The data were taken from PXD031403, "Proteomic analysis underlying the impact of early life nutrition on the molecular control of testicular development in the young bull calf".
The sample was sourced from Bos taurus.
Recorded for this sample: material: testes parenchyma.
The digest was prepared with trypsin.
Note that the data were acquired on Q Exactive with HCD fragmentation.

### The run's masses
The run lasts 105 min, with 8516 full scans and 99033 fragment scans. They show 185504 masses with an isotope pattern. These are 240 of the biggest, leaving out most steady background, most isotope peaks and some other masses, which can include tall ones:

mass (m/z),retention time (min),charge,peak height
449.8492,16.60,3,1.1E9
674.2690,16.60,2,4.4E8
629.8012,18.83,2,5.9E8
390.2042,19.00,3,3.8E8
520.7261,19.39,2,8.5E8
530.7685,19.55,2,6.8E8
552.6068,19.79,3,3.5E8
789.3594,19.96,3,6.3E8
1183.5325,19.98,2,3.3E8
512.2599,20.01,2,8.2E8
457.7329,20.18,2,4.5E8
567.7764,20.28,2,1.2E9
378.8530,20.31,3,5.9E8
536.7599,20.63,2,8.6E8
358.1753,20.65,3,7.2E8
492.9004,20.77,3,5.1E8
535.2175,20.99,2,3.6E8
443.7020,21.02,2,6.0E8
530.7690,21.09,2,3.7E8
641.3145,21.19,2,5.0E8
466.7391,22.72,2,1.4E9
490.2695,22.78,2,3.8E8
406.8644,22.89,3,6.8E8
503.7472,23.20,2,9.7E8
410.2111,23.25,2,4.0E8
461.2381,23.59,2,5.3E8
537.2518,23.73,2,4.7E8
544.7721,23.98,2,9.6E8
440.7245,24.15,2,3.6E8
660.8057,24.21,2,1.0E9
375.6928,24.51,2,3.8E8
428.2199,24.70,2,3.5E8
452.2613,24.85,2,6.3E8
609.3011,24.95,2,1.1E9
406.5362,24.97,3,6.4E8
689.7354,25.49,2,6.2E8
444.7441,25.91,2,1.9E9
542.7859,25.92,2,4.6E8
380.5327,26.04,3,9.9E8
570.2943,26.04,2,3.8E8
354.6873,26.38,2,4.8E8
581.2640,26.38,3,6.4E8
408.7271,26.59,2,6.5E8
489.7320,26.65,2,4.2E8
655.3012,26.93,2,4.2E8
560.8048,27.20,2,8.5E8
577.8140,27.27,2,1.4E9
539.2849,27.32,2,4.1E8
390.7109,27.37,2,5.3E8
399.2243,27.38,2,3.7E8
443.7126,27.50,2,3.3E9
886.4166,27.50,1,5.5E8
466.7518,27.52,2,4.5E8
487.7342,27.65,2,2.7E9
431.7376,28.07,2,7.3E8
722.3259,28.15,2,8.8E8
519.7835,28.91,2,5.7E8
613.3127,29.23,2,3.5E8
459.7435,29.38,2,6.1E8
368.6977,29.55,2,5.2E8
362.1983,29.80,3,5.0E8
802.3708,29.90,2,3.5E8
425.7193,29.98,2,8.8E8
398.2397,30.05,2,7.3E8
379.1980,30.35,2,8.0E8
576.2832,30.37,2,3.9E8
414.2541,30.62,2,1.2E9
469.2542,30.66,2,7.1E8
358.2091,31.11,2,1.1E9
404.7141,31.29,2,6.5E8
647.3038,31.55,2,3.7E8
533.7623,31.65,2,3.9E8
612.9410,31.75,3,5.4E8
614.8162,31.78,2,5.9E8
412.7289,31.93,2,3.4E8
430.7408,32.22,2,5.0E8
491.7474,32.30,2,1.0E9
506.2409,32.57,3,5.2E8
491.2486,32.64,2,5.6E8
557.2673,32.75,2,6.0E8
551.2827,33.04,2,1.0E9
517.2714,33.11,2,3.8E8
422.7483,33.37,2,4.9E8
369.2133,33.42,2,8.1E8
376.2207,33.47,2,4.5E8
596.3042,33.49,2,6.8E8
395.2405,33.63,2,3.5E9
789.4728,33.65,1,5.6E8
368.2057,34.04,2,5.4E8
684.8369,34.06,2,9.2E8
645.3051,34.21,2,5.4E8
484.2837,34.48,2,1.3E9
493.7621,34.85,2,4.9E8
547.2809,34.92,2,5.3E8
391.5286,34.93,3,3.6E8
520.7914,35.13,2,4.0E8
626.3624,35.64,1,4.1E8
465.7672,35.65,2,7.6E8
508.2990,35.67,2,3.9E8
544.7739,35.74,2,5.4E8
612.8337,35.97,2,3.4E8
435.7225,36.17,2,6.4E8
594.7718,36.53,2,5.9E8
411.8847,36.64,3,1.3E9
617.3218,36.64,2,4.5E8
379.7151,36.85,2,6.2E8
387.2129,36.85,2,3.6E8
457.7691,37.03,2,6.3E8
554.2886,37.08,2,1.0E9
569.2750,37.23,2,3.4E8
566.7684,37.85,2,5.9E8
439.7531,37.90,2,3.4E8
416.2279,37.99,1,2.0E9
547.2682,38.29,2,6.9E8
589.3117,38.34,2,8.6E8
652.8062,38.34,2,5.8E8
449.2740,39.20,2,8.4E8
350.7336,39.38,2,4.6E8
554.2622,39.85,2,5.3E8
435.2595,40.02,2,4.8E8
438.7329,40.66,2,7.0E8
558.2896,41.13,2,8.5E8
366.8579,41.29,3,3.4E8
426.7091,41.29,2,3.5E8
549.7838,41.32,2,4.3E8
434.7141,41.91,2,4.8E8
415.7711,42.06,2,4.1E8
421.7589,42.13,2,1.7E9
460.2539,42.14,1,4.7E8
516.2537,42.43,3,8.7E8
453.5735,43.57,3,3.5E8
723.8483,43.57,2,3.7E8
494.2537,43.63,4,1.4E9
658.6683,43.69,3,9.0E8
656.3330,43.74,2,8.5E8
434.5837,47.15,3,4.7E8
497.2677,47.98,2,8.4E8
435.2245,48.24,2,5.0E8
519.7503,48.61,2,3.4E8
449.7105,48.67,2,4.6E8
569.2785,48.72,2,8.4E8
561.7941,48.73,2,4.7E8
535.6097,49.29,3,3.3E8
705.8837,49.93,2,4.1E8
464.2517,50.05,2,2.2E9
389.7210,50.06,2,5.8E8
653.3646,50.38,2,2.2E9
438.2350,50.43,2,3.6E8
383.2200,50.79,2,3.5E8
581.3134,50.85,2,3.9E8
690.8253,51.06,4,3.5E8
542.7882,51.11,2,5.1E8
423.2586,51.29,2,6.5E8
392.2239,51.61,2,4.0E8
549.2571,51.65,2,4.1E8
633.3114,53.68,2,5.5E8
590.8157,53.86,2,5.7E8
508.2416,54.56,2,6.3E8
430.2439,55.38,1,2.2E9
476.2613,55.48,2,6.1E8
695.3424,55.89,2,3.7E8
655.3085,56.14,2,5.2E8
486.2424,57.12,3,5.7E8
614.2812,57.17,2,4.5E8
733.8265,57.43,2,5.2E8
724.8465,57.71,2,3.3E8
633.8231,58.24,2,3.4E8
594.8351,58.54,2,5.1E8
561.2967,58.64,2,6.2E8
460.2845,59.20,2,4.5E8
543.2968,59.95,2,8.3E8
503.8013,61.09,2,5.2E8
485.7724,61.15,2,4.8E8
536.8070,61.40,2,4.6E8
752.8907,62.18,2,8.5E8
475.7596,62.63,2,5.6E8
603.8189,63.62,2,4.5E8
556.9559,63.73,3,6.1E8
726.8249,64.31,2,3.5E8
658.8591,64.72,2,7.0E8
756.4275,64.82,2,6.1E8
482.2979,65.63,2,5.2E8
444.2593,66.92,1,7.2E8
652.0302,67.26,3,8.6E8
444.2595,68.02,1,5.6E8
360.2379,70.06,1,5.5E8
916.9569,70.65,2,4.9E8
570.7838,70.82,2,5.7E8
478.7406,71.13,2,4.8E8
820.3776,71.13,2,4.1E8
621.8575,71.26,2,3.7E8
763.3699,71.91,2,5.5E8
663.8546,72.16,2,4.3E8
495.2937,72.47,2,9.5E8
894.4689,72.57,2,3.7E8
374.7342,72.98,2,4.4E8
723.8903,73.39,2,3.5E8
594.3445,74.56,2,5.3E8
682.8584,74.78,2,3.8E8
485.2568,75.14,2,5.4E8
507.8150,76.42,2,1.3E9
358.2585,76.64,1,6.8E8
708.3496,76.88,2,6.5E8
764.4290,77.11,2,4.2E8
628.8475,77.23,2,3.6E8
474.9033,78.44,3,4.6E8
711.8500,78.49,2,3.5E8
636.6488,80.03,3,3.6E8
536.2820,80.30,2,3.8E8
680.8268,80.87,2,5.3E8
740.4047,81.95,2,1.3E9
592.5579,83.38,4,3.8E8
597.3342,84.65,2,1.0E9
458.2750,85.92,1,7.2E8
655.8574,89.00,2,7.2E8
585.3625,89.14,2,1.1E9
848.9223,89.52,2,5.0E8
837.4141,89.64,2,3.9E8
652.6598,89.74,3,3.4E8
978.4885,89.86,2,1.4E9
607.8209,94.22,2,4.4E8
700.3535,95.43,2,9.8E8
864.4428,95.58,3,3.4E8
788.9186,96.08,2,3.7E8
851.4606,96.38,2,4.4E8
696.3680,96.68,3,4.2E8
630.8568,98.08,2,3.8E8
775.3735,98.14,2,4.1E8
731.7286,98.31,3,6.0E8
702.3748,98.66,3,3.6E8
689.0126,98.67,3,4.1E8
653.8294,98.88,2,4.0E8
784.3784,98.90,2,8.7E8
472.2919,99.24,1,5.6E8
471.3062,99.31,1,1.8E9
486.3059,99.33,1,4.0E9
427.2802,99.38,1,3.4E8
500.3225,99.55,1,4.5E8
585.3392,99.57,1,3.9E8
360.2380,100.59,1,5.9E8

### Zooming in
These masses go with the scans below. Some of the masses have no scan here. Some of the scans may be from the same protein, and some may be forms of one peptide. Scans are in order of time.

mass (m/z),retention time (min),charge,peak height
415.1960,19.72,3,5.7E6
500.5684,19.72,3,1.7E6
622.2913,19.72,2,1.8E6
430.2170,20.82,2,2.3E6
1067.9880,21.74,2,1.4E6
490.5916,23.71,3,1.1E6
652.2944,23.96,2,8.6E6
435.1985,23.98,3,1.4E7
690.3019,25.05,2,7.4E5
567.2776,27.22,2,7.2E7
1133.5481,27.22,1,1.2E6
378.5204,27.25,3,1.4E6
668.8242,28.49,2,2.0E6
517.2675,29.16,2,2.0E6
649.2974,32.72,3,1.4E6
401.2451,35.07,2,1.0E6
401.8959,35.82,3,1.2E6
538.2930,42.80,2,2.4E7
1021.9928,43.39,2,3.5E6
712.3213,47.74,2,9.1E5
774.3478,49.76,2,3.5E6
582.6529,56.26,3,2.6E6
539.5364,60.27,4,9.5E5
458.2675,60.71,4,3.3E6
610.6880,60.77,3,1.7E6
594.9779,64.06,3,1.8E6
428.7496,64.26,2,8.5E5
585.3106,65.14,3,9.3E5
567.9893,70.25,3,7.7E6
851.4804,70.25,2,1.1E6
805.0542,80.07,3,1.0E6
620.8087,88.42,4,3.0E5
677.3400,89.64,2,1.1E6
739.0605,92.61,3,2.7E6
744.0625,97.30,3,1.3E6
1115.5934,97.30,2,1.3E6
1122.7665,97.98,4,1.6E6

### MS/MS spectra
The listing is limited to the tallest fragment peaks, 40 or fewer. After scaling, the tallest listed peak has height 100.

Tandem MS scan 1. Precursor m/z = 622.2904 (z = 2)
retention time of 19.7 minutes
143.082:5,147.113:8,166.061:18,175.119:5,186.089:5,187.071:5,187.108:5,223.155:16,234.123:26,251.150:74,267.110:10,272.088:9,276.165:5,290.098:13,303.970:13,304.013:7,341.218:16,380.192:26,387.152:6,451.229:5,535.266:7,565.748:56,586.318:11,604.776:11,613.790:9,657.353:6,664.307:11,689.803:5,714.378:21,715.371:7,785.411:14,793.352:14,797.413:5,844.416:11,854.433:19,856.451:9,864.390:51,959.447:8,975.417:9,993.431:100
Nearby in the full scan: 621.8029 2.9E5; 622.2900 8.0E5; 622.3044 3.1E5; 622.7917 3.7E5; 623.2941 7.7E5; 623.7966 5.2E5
Assignment: LHEAEEMQTR
Certainty: almost certain
Protein: Torsin-1A-interacting protein 1 (TOR1AIP1, F1N4E5)
Fragment assignments:
  175.119 y1
  276.165 y2
  535.266 y4
  664.307 y5
  793.352 y6
  864.390 y7
  993.431 y8
  565.748 y9++
  251.150 b2
  380.192 b3
  451.229 b4
  975.417 y8-H2O
  223.155 a2
  267.110 int. HE
Likely interfering peptide: SSDVGGGSPGTPPK [z=2] - y1 147.113, b3 290.098, y3 341.218, y9 797.413, y10 854.433

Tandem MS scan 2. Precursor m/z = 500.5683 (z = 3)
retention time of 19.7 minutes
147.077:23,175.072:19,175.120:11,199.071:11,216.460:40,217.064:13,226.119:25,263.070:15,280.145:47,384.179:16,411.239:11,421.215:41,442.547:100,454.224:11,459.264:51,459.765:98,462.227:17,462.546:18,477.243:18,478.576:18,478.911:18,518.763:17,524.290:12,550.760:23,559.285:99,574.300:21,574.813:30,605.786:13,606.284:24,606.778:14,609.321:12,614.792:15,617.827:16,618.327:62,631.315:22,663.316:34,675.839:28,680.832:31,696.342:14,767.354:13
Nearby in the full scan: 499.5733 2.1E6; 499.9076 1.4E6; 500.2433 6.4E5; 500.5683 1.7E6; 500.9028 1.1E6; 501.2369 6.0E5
Assignment: SSPQM[+15.9949]GSLHPESAR
Certainty: almost certain
Protein: Zinc finger protein 75D (ZNF75D, A0AAA9SBP0)
Fragment assignments:
  175.120 y1
  462.227 y4
  559.285 y5
  280.145 y5++
  696.342 y6
  477.243 y9++
  550.760 y10++
  614.792 y11++
  663.316 y12++
  442.547 y12+++
  175.072 b2
  518.763 y10-CH4SO++
  605.786 y11-H2O++
  606.284 y11-NH3++
  631.315 y12-CH4SO++
  147.077 a2

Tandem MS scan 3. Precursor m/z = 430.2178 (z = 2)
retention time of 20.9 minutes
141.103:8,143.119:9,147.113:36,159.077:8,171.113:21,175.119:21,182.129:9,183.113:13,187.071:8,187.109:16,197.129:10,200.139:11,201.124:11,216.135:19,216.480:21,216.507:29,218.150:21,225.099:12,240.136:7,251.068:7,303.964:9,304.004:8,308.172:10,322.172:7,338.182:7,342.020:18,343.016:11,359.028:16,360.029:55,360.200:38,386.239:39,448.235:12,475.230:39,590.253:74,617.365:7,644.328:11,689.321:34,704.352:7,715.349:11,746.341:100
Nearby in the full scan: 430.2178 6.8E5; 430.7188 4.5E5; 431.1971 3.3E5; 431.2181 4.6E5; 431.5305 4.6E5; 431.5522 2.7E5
Assignment: LGVDDQGR
Certainty: almost certain
Protein: Tetratricopeptide repeat protein 4 (TTC4, Q5EA11)
Fragment assignments:
  175.119 y1
  360.200 y3
  475.230 y4
  590.253 y5
  689.321 y6
  746.341 y7
  171.113 b2
  143.119 a2

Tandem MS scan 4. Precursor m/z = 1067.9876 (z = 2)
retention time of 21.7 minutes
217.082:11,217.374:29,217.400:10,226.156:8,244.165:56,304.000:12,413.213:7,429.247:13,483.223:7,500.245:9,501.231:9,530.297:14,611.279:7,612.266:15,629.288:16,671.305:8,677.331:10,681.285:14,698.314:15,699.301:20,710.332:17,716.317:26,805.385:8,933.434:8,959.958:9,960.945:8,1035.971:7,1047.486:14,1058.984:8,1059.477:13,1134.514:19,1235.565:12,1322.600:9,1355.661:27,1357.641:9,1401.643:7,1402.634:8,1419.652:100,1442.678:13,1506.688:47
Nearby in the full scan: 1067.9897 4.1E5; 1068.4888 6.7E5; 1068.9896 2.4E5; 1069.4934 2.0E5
Assignment: SELGNQSPSTSNQQM[+15.9949]TGQPK
Certainty: almost certain
Protein: Torsin-1A-interacting protein 1 (TOR1AIP1, F1N4E5)
Fragment assignments:
  244.165 y2
  429.247 y4
  530.297 y5
  677.331 y6
  805.385 y7
  933.434 y8
  1047.486 y9
  1134.514 y10
  1235.565 y11
  1322.600 y12
  1419.652 y13
  710.332 y13++
  1506.688 y14
  959.958 y18++
  217.082 b2
  501.231 b5
  629.288 b6
  716.317 b7
  226.156 y2-H2O
  1355.661 y13-CH4SO
  1401.643 y13-H2O
  1402.634 y13-NH3
  1442.678 y14-CH4SO
  483.223 b5-H2O
  611.279 b6-H2O
  612.266 b6-NH3
  698.314 b7-H2O
  699.301 b7-NH3
  1058.984 p-H2O++
  1059.477 p-NH3++
  413.213 int. LGNQ

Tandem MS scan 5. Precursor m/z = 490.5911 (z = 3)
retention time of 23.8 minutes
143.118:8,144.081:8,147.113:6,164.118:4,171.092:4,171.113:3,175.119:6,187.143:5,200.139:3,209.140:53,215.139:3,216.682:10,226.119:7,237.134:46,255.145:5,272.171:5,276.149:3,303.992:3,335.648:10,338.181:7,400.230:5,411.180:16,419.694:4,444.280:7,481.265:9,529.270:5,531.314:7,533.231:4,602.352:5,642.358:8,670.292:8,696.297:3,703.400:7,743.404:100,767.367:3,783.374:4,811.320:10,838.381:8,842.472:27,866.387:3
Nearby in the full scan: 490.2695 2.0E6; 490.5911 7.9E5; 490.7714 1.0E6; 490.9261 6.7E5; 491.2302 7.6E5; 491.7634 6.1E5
Assignment: LQHASTETASPSIK
Certainty: highly likely
Protein: Neuron navigator 1 (NAV1, A0AAA9TZB0)
Fragment assignments:
  147.113 y1
  444.280 y4
  531.314 y5
  602.352 y6
  703.400 y7
  767.367 b7
Likely interfering peptide: HVTLEQPR [z=2] - y1 175.119, b2 237.134, y2 272.171, b3 338.181, y3 400.230, y4 529.270, y5 642.358, y6 743.404, y7 842.472

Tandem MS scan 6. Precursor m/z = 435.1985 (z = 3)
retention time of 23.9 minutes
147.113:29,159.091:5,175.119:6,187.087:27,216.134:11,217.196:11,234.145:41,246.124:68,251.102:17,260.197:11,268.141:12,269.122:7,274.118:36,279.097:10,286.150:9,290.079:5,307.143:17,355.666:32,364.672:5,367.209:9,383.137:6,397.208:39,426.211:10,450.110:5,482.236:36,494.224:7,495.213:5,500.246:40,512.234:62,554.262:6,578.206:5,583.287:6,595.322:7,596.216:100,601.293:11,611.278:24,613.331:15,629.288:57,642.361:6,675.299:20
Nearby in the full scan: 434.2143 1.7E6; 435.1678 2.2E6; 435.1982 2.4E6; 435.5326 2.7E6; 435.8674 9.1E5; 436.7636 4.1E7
Assignment: ERVDEYDYSK
Certainty: almost certain
Protein: Succinate dehydrogenase [ubiquinone] flavoprotein subunit, mitochondrial (SDHA, P31039)
Fragment assignments:
  147.113 y1
  234.145 y2
  397.208 y3
  512.234 y4
  675.299 y5
  286.150 b2
  500.246 b4
  629.288 b5
  216.134 y2-H2O
  494.224 y4-H2O
  495.213 y4-NH3
  268.141 b2-H2O
  269.122 b2-NH3
  367.209 b3-H2O
  482.236 b4-H2O
  611.278 b5-H2O
  601.293 a5
  251.102 int. YS
  279.097 int. YD

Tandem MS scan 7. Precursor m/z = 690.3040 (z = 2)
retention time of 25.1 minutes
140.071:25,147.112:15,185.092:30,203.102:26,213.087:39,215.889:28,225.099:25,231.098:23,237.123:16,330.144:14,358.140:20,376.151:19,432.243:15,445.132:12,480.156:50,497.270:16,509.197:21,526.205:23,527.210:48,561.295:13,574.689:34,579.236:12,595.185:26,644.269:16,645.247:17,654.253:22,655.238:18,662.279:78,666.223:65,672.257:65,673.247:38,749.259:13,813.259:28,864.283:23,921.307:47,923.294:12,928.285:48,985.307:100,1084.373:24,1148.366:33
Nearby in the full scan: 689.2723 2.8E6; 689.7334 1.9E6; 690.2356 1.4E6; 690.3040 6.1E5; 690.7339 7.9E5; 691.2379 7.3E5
Assignment: EGEM[+15.9949]EQVEN[+0.9840]GLK
Certainty: less likely
Protein: Plasma serine protease inhibitor (SERPINA5, Q9N2I2), if the peptide is right
Fragment assignments:
  147.112 y1
  432.243 y4
  561.295 y5
  445.132 b4-H2O

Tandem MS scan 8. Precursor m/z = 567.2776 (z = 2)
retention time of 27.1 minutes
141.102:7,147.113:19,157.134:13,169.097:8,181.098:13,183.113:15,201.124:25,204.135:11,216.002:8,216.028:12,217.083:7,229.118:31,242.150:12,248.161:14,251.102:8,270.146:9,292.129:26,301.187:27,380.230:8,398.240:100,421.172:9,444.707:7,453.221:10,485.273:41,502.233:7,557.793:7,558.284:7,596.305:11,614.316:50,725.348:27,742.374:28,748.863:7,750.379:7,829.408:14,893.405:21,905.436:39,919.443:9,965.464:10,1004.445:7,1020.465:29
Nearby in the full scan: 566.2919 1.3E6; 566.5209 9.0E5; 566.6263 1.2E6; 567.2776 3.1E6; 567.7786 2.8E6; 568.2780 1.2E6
Assignment: LDYQESPPGK
Certainty: almost certain
Protein: Inter-alpha-trypsin inhibitor heavy chain H4 (ITIH4, Q3T052)
Fragment assignments:
  147.113 y1
  204.135 y2
  301.187 y3
  398.240 y4
  485.273 y5
  614.316 y6
  742.374 y7
  905.436 y8
  453.221 y8++
  1020.465 y9
  229.118 b2
  380.230 y4-H2O
  596.305 y6-H2O
  725.348 y7-NH3
  444.707 y8-NH3++
  502.233 b4-H2O
  201.124 a2
  217.083 int. ES
  292.129 int. YQ
  421.172 int. YQE

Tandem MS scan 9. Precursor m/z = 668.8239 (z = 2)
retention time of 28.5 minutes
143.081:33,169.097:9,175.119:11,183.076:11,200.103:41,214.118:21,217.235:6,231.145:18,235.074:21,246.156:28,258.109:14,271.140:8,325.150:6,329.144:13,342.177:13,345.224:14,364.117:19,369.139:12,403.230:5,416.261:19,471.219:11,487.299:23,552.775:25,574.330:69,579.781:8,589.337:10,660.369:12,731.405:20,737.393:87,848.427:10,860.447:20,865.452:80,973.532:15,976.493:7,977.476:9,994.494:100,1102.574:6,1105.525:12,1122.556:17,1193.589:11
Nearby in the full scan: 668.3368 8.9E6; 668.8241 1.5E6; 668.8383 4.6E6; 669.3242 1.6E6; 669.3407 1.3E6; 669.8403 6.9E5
Assignment: M[+15.9949]SELEAASVQQK
Certainty: highly likely
Protein: a variant or close relative of Torsin-1A-interacting protein 1 (TOR1AIP1, F1N4E5)
Fragment assignments:
  403.230 y3
  660.369 y6
  731.405 y7
  860.447 y8
  973.532 y9
  1102.574 y10
  235.074 b2
  364.117 b3
Likely interfering peptide: AAAQEQYSAAVAR [z=2] - b2 143.081, y1 175.119, b3 214.118, y2 246.156, b4 342.177, y3 345.224, y4 416.261, b5 471.219, y5 487.299, y6 574.330, y7 737.393, y8 865.452, y9 994.494, y10 1122.556, y11 1193.589

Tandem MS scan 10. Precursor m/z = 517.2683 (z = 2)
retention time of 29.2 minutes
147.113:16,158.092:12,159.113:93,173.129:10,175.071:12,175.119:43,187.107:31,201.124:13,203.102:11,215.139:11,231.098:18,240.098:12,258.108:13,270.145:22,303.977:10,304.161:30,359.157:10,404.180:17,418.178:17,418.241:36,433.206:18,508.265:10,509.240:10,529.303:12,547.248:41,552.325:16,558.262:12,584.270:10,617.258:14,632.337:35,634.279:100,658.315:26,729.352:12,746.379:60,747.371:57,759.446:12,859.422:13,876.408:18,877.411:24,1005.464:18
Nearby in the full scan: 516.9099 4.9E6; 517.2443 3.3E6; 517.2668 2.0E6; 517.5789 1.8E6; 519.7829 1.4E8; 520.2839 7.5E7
Assignment: SSLNDVTAAR
Certainty: almost certain
Protein: Tetratricopeptide repeat protein 4 (TTC4, Q5EA11)
Fragment assignments:
  175.119 y1
  418.241 y4
  632.337 y6
  746.379 y7
  175.071 b2
  859.422 b9
  158.092 y1-NH3
  729.352 y7-NH3
  270.145 b3-H2O
  508.265 p-H2O++

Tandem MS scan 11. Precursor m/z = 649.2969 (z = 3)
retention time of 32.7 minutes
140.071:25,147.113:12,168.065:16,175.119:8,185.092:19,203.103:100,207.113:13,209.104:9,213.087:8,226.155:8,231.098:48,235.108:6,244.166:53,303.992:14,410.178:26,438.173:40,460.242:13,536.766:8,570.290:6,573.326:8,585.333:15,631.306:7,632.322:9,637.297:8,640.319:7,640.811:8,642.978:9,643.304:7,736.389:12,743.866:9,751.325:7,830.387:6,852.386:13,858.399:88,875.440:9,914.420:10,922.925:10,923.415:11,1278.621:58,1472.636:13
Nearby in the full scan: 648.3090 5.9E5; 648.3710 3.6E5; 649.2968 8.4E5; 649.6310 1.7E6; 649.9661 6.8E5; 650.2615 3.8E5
Assignment: TEGGDAHPSETQYISEPK
Certainty: almost certain
Protein: Ubiquitin carboxyl-terminal hydrolase 48 (USP48, A0AAA9TUA9)
Fragment assignments:
  147.113 y1
  244.166 y2
  460.242 y4
  573.326 y5
  736.389 y6
  1278.621 y11
  743.866 y13++
  858.399 y16++
  922.925 y17++
  231.098 b2
  226.155 y2-H2O
  631.306 y11-NH3++
  213.087 b2-H2O
  203.103 a2
  185.092 int. PS
  209.104 int. AH

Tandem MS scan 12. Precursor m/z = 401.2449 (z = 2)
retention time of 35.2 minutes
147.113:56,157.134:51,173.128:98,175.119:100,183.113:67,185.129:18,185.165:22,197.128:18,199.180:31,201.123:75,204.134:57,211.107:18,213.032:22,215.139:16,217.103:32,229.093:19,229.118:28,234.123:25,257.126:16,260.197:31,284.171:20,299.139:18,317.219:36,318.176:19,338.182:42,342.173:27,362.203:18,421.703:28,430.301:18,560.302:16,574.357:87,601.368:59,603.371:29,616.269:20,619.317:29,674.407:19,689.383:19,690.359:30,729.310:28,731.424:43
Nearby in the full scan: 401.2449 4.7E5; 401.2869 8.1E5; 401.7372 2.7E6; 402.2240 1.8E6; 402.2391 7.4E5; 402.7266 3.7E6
Assignment: TVNNLLK
Certainty: more likely than not
Protein: Ubiquitin carboxyl-terminal hydrolase 48 (USP48, A0AAA9TUA9), if the peptide is right
Fragment assignments:
  147.113 y1
  260.197 y2
  601.368 y5
  201.123 b2
  183.113 b2-H2O
  173.128 a2

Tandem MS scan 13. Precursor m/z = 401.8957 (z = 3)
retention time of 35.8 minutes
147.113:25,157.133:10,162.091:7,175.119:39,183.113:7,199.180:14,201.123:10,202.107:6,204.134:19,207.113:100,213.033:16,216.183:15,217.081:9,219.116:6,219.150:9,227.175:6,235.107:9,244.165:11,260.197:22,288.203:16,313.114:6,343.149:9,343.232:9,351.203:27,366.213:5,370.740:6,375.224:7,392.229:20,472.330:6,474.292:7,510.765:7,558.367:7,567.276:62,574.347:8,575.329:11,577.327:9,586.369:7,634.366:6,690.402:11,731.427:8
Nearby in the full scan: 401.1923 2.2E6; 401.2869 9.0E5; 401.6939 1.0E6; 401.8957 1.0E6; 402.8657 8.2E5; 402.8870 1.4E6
Assignment: KHTLSYVDIK
Certainty: more likely than not
Protein: Succinate dehydrogenase [ubiquinone] flavoprotein subunit, mitochondrial (SDHA, P31039), if the peptide is right
Fragment assignments:
  147.113 y1
  260.197 y2
  375.224 y3
  474.292 y4

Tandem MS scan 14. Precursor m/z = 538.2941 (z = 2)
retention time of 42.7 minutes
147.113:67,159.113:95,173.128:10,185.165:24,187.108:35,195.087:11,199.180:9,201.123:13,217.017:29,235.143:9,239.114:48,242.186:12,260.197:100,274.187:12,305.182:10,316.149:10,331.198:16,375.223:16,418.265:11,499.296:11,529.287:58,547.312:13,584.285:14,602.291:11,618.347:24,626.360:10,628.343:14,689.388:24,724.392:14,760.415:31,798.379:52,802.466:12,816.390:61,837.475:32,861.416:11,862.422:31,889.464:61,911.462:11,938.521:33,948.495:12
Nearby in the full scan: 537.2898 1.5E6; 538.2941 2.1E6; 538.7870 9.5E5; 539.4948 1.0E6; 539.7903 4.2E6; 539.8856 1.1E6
Assignment: HTLSYVDIK
Certainty: almost certain
Protein: Succinate dehydrogenase [ubiquinone] flavoprotein subunit, mitochondrial (SDHA, P31039)
Fragment assignments:
  147.113 y1
  260.197 y2
  375.223 y3
  724.392 y6
  837.475 y7
  938.521 y8
  239.114 b2
  602.291 b5
  816.390 b7
  242.186 y2-H2O
  584.285 b5-H2O
  798.379 b7-H2O
  911.462 b8-H2O
  529.287 p-H2O++
  173.128 int. LS-CO
  201.123 int. LS

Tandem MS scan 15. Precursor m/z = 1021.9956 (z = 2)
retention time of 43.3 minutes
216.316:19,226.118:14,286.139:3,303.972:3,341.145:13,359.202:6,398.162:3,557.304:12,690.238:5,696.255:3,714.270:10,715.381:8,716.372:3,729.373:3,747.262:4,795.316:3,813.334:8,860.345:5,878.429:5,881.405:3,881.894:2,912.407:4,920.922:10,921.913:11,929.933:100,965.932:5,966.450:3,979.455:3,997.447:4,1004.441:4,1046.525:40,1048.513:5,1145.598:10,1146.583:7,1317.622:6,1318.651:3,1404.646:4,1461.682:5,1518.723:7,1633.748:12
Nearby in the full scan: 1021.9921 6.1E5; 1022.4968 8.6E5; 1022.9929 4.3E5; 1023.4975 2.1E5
Assignment: LAPQN[+0.9840]GGSGDVPAYGTPTPSR
Certainty: almost certain
Protein: Torsin-1A-interacting protein 1 (TOR1AIP1, F1N4E5)
Fragment assignments:
  359.202 y3
  557.304 y5
  715.381 y7
  878.429 y8
  1046.525 y10
  1145.598 y11
  1317.622 y13
  1461.682 y15
  1518.723 y16
  1633.748 y17
  881.405 y18++
  929.933 y19++
  997.447 b11
  920.922 y19-H2O++
  979.455 b11-H2O
  226.118 int. PQ
  286.139 int. TPS
  341.145 int. PQN[+0.9840]

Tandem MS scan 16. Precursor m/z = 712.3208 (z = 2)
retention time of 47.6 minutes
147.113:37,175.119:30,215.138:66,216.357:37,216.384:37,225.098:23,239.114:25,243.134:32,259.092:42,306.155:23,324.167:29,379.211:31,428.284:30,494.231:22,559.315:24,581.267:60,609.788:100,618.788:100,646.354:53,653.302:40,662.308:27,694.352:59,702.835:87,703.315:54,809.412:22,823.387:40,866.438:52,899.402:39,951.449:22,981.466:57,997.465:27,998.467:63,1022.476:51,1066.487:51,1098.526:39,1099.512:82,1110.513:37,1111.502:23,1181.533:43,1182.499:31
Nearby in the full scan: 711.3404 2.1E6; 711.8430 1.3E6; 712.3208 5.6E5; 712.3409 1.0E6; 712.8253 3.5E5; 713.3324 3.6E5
Assignment: EEVDQELSN[+0.9840]GFR
Certainty: almost certain
Protein: Torsin-1A-interacting protein 1 (TOR1AIP1, F1N4E5)
Fragment assignments:
  175.119 y1
  379.211 y3
  494.231 y4
  581.267 y5
  694.352 y6
  823.387 y7
  951.449 y8
  1066.487 y9
  259.092 b2
  703.315 p-H2O++

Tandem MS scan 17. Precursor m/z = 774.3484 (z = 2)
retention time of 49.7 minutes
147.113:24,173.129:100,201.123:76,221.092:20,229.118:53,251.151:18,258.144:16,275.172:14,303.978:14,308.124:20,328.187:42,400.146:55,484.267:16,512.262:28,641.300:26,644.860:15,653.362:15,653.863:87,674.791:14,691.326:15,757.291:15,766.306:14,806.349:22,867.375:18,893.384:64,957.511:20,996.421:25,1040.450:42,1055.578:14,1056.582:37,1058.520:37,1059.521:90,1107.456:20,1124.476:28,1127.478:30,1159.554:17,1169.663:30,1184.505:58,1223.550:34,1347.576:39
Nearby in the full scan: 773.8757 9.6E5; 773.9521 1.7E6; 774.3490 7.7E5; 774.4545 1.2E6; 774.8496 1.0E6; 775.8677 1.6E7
Assignment: SIYGSFSDDDSVQK
Certainty: almost certain
Protein: Torsin-1A-interacting protein 1 (TOR1AIP1, F1N4E5)
Fragment assignments:
  147.113 y1
  275.172 y2
  691.326 y6
  806.349 y7
  893.384 y8
  1040.450 y9
  1127.478 y10
  1184.505 y11
  1347.576 y12
  201.123 b2
  258.144 y2-NH3
  173.129 a2
  308.124 int. YGS

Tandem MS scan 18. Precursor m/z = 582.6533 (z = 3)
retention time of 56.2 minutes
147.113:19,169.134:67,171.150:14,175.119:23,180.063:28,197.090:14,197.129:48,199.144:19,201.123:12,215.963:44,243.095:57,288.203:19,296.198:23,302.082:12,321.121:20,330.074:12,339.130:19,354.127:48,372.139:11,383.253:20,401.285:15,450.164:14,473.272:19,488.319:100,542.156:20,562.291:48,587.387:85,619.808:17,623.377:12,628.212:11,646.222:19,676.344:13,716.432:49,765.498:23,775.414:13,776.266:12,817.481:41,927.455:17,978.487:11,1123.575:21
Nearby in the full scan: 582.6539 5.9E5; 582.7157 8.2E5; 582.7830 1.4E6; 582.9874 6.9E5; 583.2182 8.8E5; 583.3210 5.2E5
Assignment: PVVVLDPVSTHEPQTK
Certainty: almost certain
Protein: Shootin-1 (SHTN1, A0A3Q1MCX8)
Fragment assignments:
  147.113 y1
  473.272 y4
  927.455 y8
  1123.575 y10
  562.291 y10++
  619.808 y11++
  676.344 y12++
  775.414 y14++
  197.129 b2
  296.198 b3
  623.377 b6
  169.134 a2

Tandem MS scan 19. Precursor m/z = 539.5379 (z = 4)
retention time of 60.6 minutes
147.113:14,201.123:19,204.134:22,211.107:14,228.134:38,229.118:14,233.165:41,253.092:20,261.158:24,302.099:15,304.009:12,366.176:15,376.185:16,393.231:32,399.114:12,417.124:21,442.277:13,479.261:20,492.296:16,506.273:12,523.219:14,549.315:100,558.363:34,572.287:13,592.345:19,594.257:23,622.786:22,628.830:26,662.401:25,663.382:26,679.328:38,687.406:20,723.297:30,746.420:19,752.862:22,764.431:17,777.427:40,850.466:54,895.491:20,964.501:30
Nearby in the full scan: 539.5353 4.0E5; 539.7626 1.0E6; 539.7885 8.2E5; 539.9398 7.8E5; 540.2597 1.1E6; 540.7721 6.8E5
Assignment: DHVYLQLHHLPPAQLAM[+15.9949]R
Certainty: about even
Protein: Succinate dehydrogenase [ubiquinone] flavoprotein subunit, mitochondrial (SDHA, P31039), if the peptide is right
Fragment assignments:
  506.273 y4
  253.092 b2
  572.287 b9++
  628.830 b10++
  442.277 y4-CH4SO

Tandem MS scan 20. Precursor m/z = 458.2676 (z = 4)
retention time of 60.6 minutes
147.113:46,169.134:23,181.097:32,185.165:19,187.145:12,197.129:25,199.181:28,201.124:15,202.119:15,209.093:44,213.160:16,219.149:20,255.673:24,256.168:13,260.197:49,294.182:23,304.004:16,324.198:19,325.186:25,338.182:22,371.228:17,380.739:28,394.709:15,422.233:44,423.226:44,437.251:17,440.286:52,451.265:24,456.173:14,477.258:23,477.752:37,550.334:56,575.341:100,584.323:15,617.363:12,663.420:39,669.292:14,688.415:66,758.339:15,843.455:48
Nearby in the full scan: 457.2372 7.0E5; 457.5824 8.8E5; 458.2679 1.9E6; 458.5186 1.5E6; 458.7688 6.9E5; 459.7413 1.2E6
Assignment: ISHLVLPVQPENDLKK
Certainty: almost certain
Protein: Torsin-1A-interacting protein 1 (TOR1AIP1, F1N4E5)
Fragment assignments:
  147.113 y1
  617.363 y5
  843.455 y7
  422.233 y7++
  584.323 y10++
  201.124 b2
  338.182 b3
  451.265 b4
  550.334 b5
  663.420 b6
  380.739 b7++
  477.258 y8-H2O++
  477.752 y8-NH3++
  325.186 int. PVQ
  437.251 int. SHLV
  456.173 int. PEND

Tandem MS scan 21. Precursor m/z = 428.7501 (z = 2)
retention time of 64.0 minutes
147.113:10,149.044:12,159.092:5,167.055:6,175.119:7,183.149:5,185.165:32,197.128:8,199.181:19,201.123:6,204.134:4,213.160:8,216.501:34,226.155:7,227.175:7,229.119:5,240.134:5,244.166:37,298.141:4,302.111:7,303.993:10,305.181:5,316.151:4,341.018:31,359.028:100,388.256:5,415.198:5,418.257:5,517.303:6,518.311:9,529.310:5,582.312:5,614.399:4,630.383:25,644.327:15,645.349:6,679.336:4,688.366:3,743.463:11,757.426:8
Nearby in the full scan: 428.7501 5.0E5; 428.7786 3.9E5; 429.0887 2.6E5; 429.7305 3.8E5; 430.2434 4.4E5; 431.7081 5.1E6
Assignment: VLDWVPK
Certainty: almost certain
Protein: Neuron navigator 1 (NAV1, A0AAA9TZB0)
Fragment assignments:
  147.113 y1
  244.166 y2
  529.310 y4
  757.426 y6
  213.160 b2
  226.155 y2-H2O
  185.165 a2
  415.198 int. LDW
  159.092 imm W

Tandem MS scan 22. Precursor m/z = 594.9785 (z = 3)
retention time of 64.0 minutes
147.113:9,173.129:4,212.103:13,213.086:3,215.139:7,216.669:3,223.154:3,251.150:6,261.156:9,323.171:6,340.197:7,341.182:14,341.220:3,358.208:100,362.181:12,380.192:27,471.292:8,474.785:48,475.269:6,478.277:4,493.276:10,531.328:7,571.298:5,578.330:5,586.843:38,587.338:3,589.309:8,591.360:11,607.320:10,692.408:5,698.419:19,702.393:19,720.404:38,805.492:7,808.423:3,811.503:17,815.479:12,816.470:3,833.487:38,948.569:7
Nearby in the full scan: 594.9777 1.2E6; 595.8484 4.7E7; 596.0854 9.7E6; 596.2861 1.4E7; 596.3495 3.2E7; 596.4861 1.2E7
Assignment: APAC[+57.0215]LYPHVEVLQGTK
Certainty: about even
Protein: Zinc finger protein 75D (ZNF75D, A0AAA9SBP0), if the peptide is right
Fragment assignments:
  147.113 y1
  571.298 y15+++
  589.309 p-NH3+++

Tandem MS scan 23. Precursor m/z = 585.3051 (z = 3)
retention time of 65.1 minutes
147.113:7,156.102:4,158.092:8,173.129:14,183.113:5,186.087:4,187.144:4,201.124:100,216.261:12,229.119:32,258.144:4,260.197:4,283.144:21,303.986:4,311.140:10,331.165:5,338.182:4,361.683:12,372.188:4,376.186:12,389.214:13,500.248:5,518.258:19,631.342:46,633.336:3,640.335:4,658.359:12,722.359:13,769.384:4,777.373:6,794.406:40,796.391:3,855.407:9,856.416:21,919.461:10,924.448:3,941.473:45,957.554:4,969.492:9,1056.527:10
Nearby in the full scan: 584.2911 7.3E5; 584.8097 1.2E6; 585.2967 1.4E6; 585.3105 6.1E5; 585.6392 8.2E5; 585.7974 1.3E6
Assignment: NATVHPGLELPLM[+15.9949]M[+15.9949]AK
Certainty: highly likely
Protein: Phosphoribosyl pyrophosphate synthase-associated protein 1 (PRPSAP1, Q08DW2)
Fragment assignments:
  147.113 y1
  722.359 y6
  361.683 y6++
  186.087 b2
  919.461 b9
  201.124 y2-NH3
  658.359 y6-CH4SO
  158.092 a2
  338.182 int. TVH
Likely interfering peptide: DIFYLENQK [z=2] - b2 229.119, b3 376.186, y3 389.214, y4 518.258, y5 631.342, y6 794.406, y7 941.473

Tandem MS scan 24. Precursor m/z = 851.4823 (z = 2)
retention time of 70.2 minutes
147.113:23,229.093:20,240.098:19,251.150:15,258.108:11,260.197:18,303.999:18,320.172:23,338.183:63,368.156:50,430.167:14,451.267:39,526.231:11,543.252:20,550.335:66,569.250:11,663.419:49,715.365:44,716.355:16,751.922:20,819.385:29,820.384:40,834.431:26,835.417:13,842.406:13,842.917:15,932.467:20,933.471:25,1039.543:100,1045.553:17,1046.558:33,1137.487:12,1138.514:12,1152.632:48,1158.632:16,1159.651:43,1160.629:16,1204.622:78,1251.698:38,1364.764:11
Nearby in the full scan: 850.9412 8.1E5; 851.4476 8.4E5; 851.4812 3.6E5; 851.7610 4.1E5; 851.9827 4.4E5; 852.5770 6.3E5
Compared with scan 20, the neutral mass is about 128.09 Da lighter. Shared peaks include that scan's b3, b4, b5, b6 and y1. Moved by the same mass: scan 20's y7 to 715.365 (y6 here).
Assignment: ISHLVLPVQPENDLK
Certainty: almost certain
Protein: Torsin-1A-interacting protein 1 (TOR1AIP1, F1N4E5)
Fragment assignments:
  147.113 y1
  260.197 y2
  715.365 y6
  1039.543 y9
  1152.632 y10
  1251.698 y11
  338.183 b3
  451.267 b4
  550.335 b5
  663.419 b6
  320.172 b3-H2O
  251.150 int. HL

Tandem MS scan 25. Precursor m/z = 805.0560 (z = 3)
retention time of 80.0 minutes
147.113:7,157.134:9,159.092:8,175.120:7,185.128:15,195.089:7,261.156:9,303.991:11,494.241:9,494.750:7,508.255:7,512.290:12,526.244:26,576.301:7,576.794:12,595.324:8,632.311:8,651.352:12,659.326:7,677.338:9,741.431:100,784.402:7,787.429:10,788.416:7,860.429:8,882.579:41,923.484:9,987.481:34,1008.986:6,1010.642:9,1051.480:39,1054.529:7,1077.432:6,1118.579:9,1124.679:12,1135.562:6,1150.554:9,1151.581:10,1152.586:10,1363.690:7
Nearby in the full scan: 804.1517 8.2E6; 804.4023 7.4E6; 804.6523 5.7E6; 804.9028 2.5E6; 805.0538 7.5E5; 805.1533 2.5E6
Assignment: unknown

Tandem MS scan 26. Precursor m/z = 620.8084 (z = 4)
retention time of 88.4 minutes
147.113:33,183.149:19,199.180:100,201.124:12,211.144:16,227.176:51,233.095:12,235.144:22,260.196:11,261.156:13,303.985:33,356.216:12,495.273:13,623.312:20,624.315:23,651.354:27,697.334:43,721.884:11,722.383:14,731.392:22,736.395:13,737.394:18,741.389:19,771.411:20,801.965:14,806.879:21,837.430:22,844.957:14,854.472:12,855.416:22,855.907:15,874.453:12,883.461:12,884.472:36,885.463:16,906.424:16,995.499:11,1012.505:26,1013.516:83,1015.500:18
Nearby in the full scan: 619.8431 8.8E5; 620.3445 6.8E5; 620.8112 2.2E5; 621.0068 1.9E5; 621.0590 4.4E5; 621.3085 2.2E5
Assignment: VYKPPDAPGYFDGHVWPMYLK
Certainty: highly likely
Protein: Nicotinamide riboside kinase 1 (NMRK1, A0AAA9SID2)
Fragment assignments:
  147.113 y1
  260.196 y2
  651.354 y5
  837.430 y6
  623.312 y10++
  806.879 y13++
  855.416 y14++
  697.334 y18+++
  771.411 b7
  906.424 b16-H2O++
  235.144 a2

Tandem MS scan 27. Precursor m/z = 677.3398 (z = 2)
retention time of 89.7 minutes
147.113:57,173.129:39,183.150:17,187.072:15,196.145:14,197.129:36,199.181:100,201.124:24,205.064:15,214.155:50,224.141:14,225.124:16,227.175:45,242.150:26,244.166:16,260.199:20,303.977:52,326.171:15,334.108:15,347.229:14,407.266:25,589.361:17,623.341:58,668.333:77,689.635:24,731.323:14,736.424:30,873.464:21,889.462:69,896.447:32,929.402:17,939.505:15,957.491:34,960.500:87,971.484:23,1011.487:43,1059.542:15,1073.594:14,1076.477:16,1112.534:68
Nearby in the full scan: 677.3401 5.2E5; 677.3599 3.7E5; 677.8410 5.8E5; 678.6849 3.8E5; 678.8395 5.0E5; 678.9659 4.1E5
Assignment: QLTDC[+57.0215]ISEFLK
Certainty: almost certain
Protein: Ubiquitin carboxyl-terminal hydrolase 48 (USP48, A0AAA9TUA9)
Fragment assignments:
  147.113 y1
  260.199 y2
  407.266 y3
  623.341 y5
  736.424 y6
  896.447 y7
  1011.487 y8
  1112.534 y9
  242.150 b2
  224.141 b2-H2O
  225.124 b2-NH3
  326.171 b3-NH3
  929.402 b8-H2O
  1076.477 b9-H2O
  214.155 a2
  668.333 p-H2O++
  173.129 int. IS-CO
  201.124 int. IS

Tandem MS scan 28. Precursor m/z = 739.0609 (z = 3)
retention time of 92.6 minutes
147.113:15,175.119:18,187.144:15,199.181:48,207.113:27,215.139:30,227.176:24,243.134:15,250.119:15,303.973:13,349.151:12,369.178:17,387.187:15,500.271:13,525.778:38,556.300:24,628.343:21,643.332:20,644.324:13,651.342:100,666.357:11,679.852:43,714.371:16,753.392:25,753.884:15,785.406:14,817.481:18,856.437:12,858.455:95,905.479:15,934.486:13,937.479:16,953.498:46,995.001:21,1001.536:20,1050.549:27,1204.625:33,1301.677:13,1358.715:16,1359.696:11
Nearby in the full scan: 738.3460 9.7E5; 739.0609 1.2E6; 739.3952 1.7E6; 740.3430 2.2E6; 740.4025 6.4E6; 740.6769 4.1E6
Assignment: LLN[+0.9840]GTPLFGPPGPPAAASPFHR
Certainty: almost certain
Protein: Inter-alpha-trypsin inhibitor heavy chain H4 (ITIH4, Q3T052)
Fragment assignments:
  175.119 y1
  556.300 y4
  643.332 y5
  714.371 y6
  785.406 y7
  856.437 y8
  953.498 y9
  1050.549 y10
  525.778 y10++
  1204.625 y12
  1301.677 y13
  651.342 y13++
  679.852 y14++
  753.392 y15++
  858.455 y17++
  995.001 y20++
  227.176 b2
  500.271 b5
  199.181 a2
  387.187 int. LN[+0.9840]GT

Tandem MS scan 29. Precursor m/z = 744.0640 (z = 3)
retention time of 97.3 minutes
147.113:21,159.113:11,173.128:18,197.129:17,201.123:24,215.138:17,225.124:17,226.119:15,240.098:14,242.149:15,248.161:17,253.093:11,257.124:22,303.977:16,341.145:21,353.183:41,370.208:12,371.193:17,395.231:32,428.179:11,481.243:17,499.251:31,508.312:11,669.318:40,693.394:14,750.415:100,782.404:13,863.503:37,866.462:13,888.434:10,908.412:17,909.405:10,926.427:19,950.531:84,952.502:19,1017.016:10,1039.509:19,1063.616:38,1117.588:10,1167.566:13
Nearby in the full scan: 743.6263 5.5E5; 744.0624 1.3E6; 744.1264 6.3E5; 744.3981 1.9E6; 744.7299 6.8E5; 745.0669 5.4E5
Assignment: ELQQPQDSLQLSLGNALFTK
Certainty: almost certain
Protein: Plasma serine protease inhibitor (SERPINA5, Q9N2I2)
Fragment assignments:
  147.113 y1
  248.161 y2
  395.231 y3
  508.312 y4
  693.394 y6
  750.415 y7
  863.503 y8
  950.531 y9
  1063.616 y10
  866.462 y16++
  371.193 b3
  499.251 b4
  926.427 b8
  1039.509 b9
  1167.566 b10
  225.124 b2-H2O
  353.183 b3-H2O
  481.243 b4-H2O
  908.412 b8-H2O
  909.405 b8-NH3
  215.138 a2
  173.128 int. SL-CO
  201.123 int. SL
  226.119 int. QP
  242.149 int. LQ
  257.124 int. QQ
  341.145 int. PQD
  370.208 int. LQQ
  428.179 int. PQDS
  669.318 int. PQDSLQ

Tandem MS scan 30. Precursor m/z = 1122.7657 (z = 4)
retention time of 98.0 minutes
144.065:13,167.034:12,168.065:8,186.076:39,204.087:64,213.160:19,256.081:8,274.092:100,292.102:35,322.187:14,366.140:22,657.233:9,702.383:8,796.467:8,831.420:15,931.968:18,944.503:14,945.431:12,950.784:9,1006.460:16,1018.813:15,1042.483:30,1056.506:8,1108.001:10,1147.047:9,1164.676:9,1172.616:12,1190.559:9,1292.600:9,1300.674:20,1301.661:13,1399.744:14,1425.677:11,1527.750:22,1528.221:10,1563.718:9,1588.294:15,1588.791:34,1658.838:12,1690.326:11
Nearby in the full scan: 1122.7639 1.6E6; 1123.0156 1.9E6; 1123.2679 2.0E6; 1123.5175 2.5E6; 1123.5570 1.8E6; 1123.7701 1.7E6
Assignment: unassigned

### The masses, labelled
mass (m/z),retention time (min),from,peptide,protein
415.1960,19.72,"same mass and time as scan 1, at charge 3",LHEAEEMQTR,TOR1AIP1
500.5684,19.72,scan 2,SSPQM[+15.9949]GSLHPESAR,ZNF75D
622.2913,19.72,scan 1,LHEAEEMQTR,TOR1AIP1
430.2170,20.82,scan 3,LGVDDQGR,TTC4
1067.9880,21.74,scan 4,SELGNQSPSTSNQQM[+15.9949]TGQPK,TOR1AIP1
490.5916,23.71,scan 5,LQHASTETASPSIK,NAV1
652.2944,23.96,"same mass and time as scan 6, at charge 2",ERVDEYDYSK,SDHA
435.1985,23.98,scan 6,ERVDEYDYSK,SDHA
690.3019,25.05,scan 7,EGEM[+15.9949]EQVEN[+0.9840]GLK (only a guess),"SERPINA5, if the peptide is right"
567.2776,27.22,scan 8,LDYQESPPGK,ITIH4
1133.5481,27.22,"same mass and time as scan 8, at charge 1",LDYQESPPGK,ITIH4
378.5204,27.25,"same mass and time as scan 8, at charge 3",LDYQESPPGK,ITIH4
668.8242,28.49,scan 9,M[+15.9949]SELEAASVQQK,a variant or close relative of TOR1AIP1
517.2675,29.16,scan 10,SSLNDVTAAR,TTC4
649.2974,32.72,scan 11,TEGGDAHPSETQYISEPK,USP48
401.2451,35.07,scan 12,TVNNLLK (uncertain),"USP48, if the peptide is right"
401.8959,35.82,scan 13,KHTLSYVDIK (uncertain),"SDHA, if the peptide is right"
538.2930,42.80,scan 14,HTLSYVDIK,SDHA
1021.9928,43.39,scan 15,LAPQN[+0.9840]GGSGDVPAYGTPTPSR,TOR1AIP1
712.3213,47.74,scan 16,EEVDQELSN[+0.9840]GFR,TOR1AIP1
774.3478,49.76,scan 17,SIYGSFSDDDSVQK,TOR1AIP1
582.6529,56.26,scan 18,PVVVLDPVSTHEPQTK,SHTN1
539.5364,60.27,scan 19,DHVYLQLHHLPPAQLAM[+15.9949]R (uncertain),"SDHA, if the peptide is right"
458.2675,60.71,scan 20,ISHLVLPVQPENDLKK,TOR1AIP1
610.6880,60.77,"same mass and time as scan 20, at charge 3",ISHLVLPVQPENDLKK,TOR1AIP1
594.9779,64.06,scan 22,APAC[+57.0215]LYPHVEVLQGTK (uncertain),"ZNF75D, if the peptide is right"
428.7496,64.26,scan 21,VLDWVPK,NAV1
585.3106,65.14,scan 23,NATVHPGLELPLM[+15.9949]M[+15.9949]AK,PRPSAP1
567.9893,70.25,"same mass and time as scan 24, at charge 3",ISHLVLPVQPENDLK,TOR1AIP1
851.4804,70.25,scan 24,ISHLVLPVQPENDLK,TOR1AIP1
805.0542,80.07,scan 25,no label,-
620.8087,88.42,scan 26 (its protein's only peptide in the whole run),VYKPPDAPGYFDGHVWPMYLK,NMRK1 (rests on one peptide)
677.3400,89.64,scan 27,QLTDC[+57.0215]ISEFLK,USP48
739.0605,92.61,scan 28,LLN[+0.9840]GTPLFGPPGPPAAASPFHR,ITIH4
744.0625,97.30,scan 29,ELQQPQDSLQLSLGNALFTK,SERPINA5
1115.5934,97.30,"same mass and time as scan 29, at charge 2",ELQQPQDSLQLSLGNALFTK,SERPINA5
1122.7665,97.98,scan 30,no label,-

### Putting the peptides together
- Scans 1, 4, 9, 15, 16, 17, 20 and 24: 8 peptides of Torsin-1A-interacting protein 1 (TOR1AIP1, F1N4E5) or of its close relatives.
- Scans 3 and 10: 2 peptides of Tetratricopeptide repeat protein 4 (TTC4, Q5EA11). These scans cover residues 135-144 and 267-274 of its 388 residues.
- Scans 5 and 21: 2 peptides of Neuron navigator 1 (NAV1, A0AAA9TZB0). These scans cover residues 1478-1491 and 1937-1943 of its 2099 residues.
- Scans 6 and 14: 2 peptides of Succinate dehydrogenase [ubiquinone] flavoprotein subunit, mitochondrial (SDHA, P31039). These scans cover residues 600-609 and 626-634 of its 665 residues. Scans 13 and 19 may belong here too.
- Scans 8 and 28: 2 peptides of Inter-alpha-trypsin inhibitor heavy chain H4 (ITIH4, Q3T052). These scans cover residues 644-665 and 898-907 of its 916 residues.
- Scans 11 and 27: 2 peptides of Ubiquitin carboxyl-terminal hydrolase 48 (USP48, A0AAA9TUA9). These scans cover residues 248-258 and 823-840 of its 1036 residues. Scan 12 may belong here too.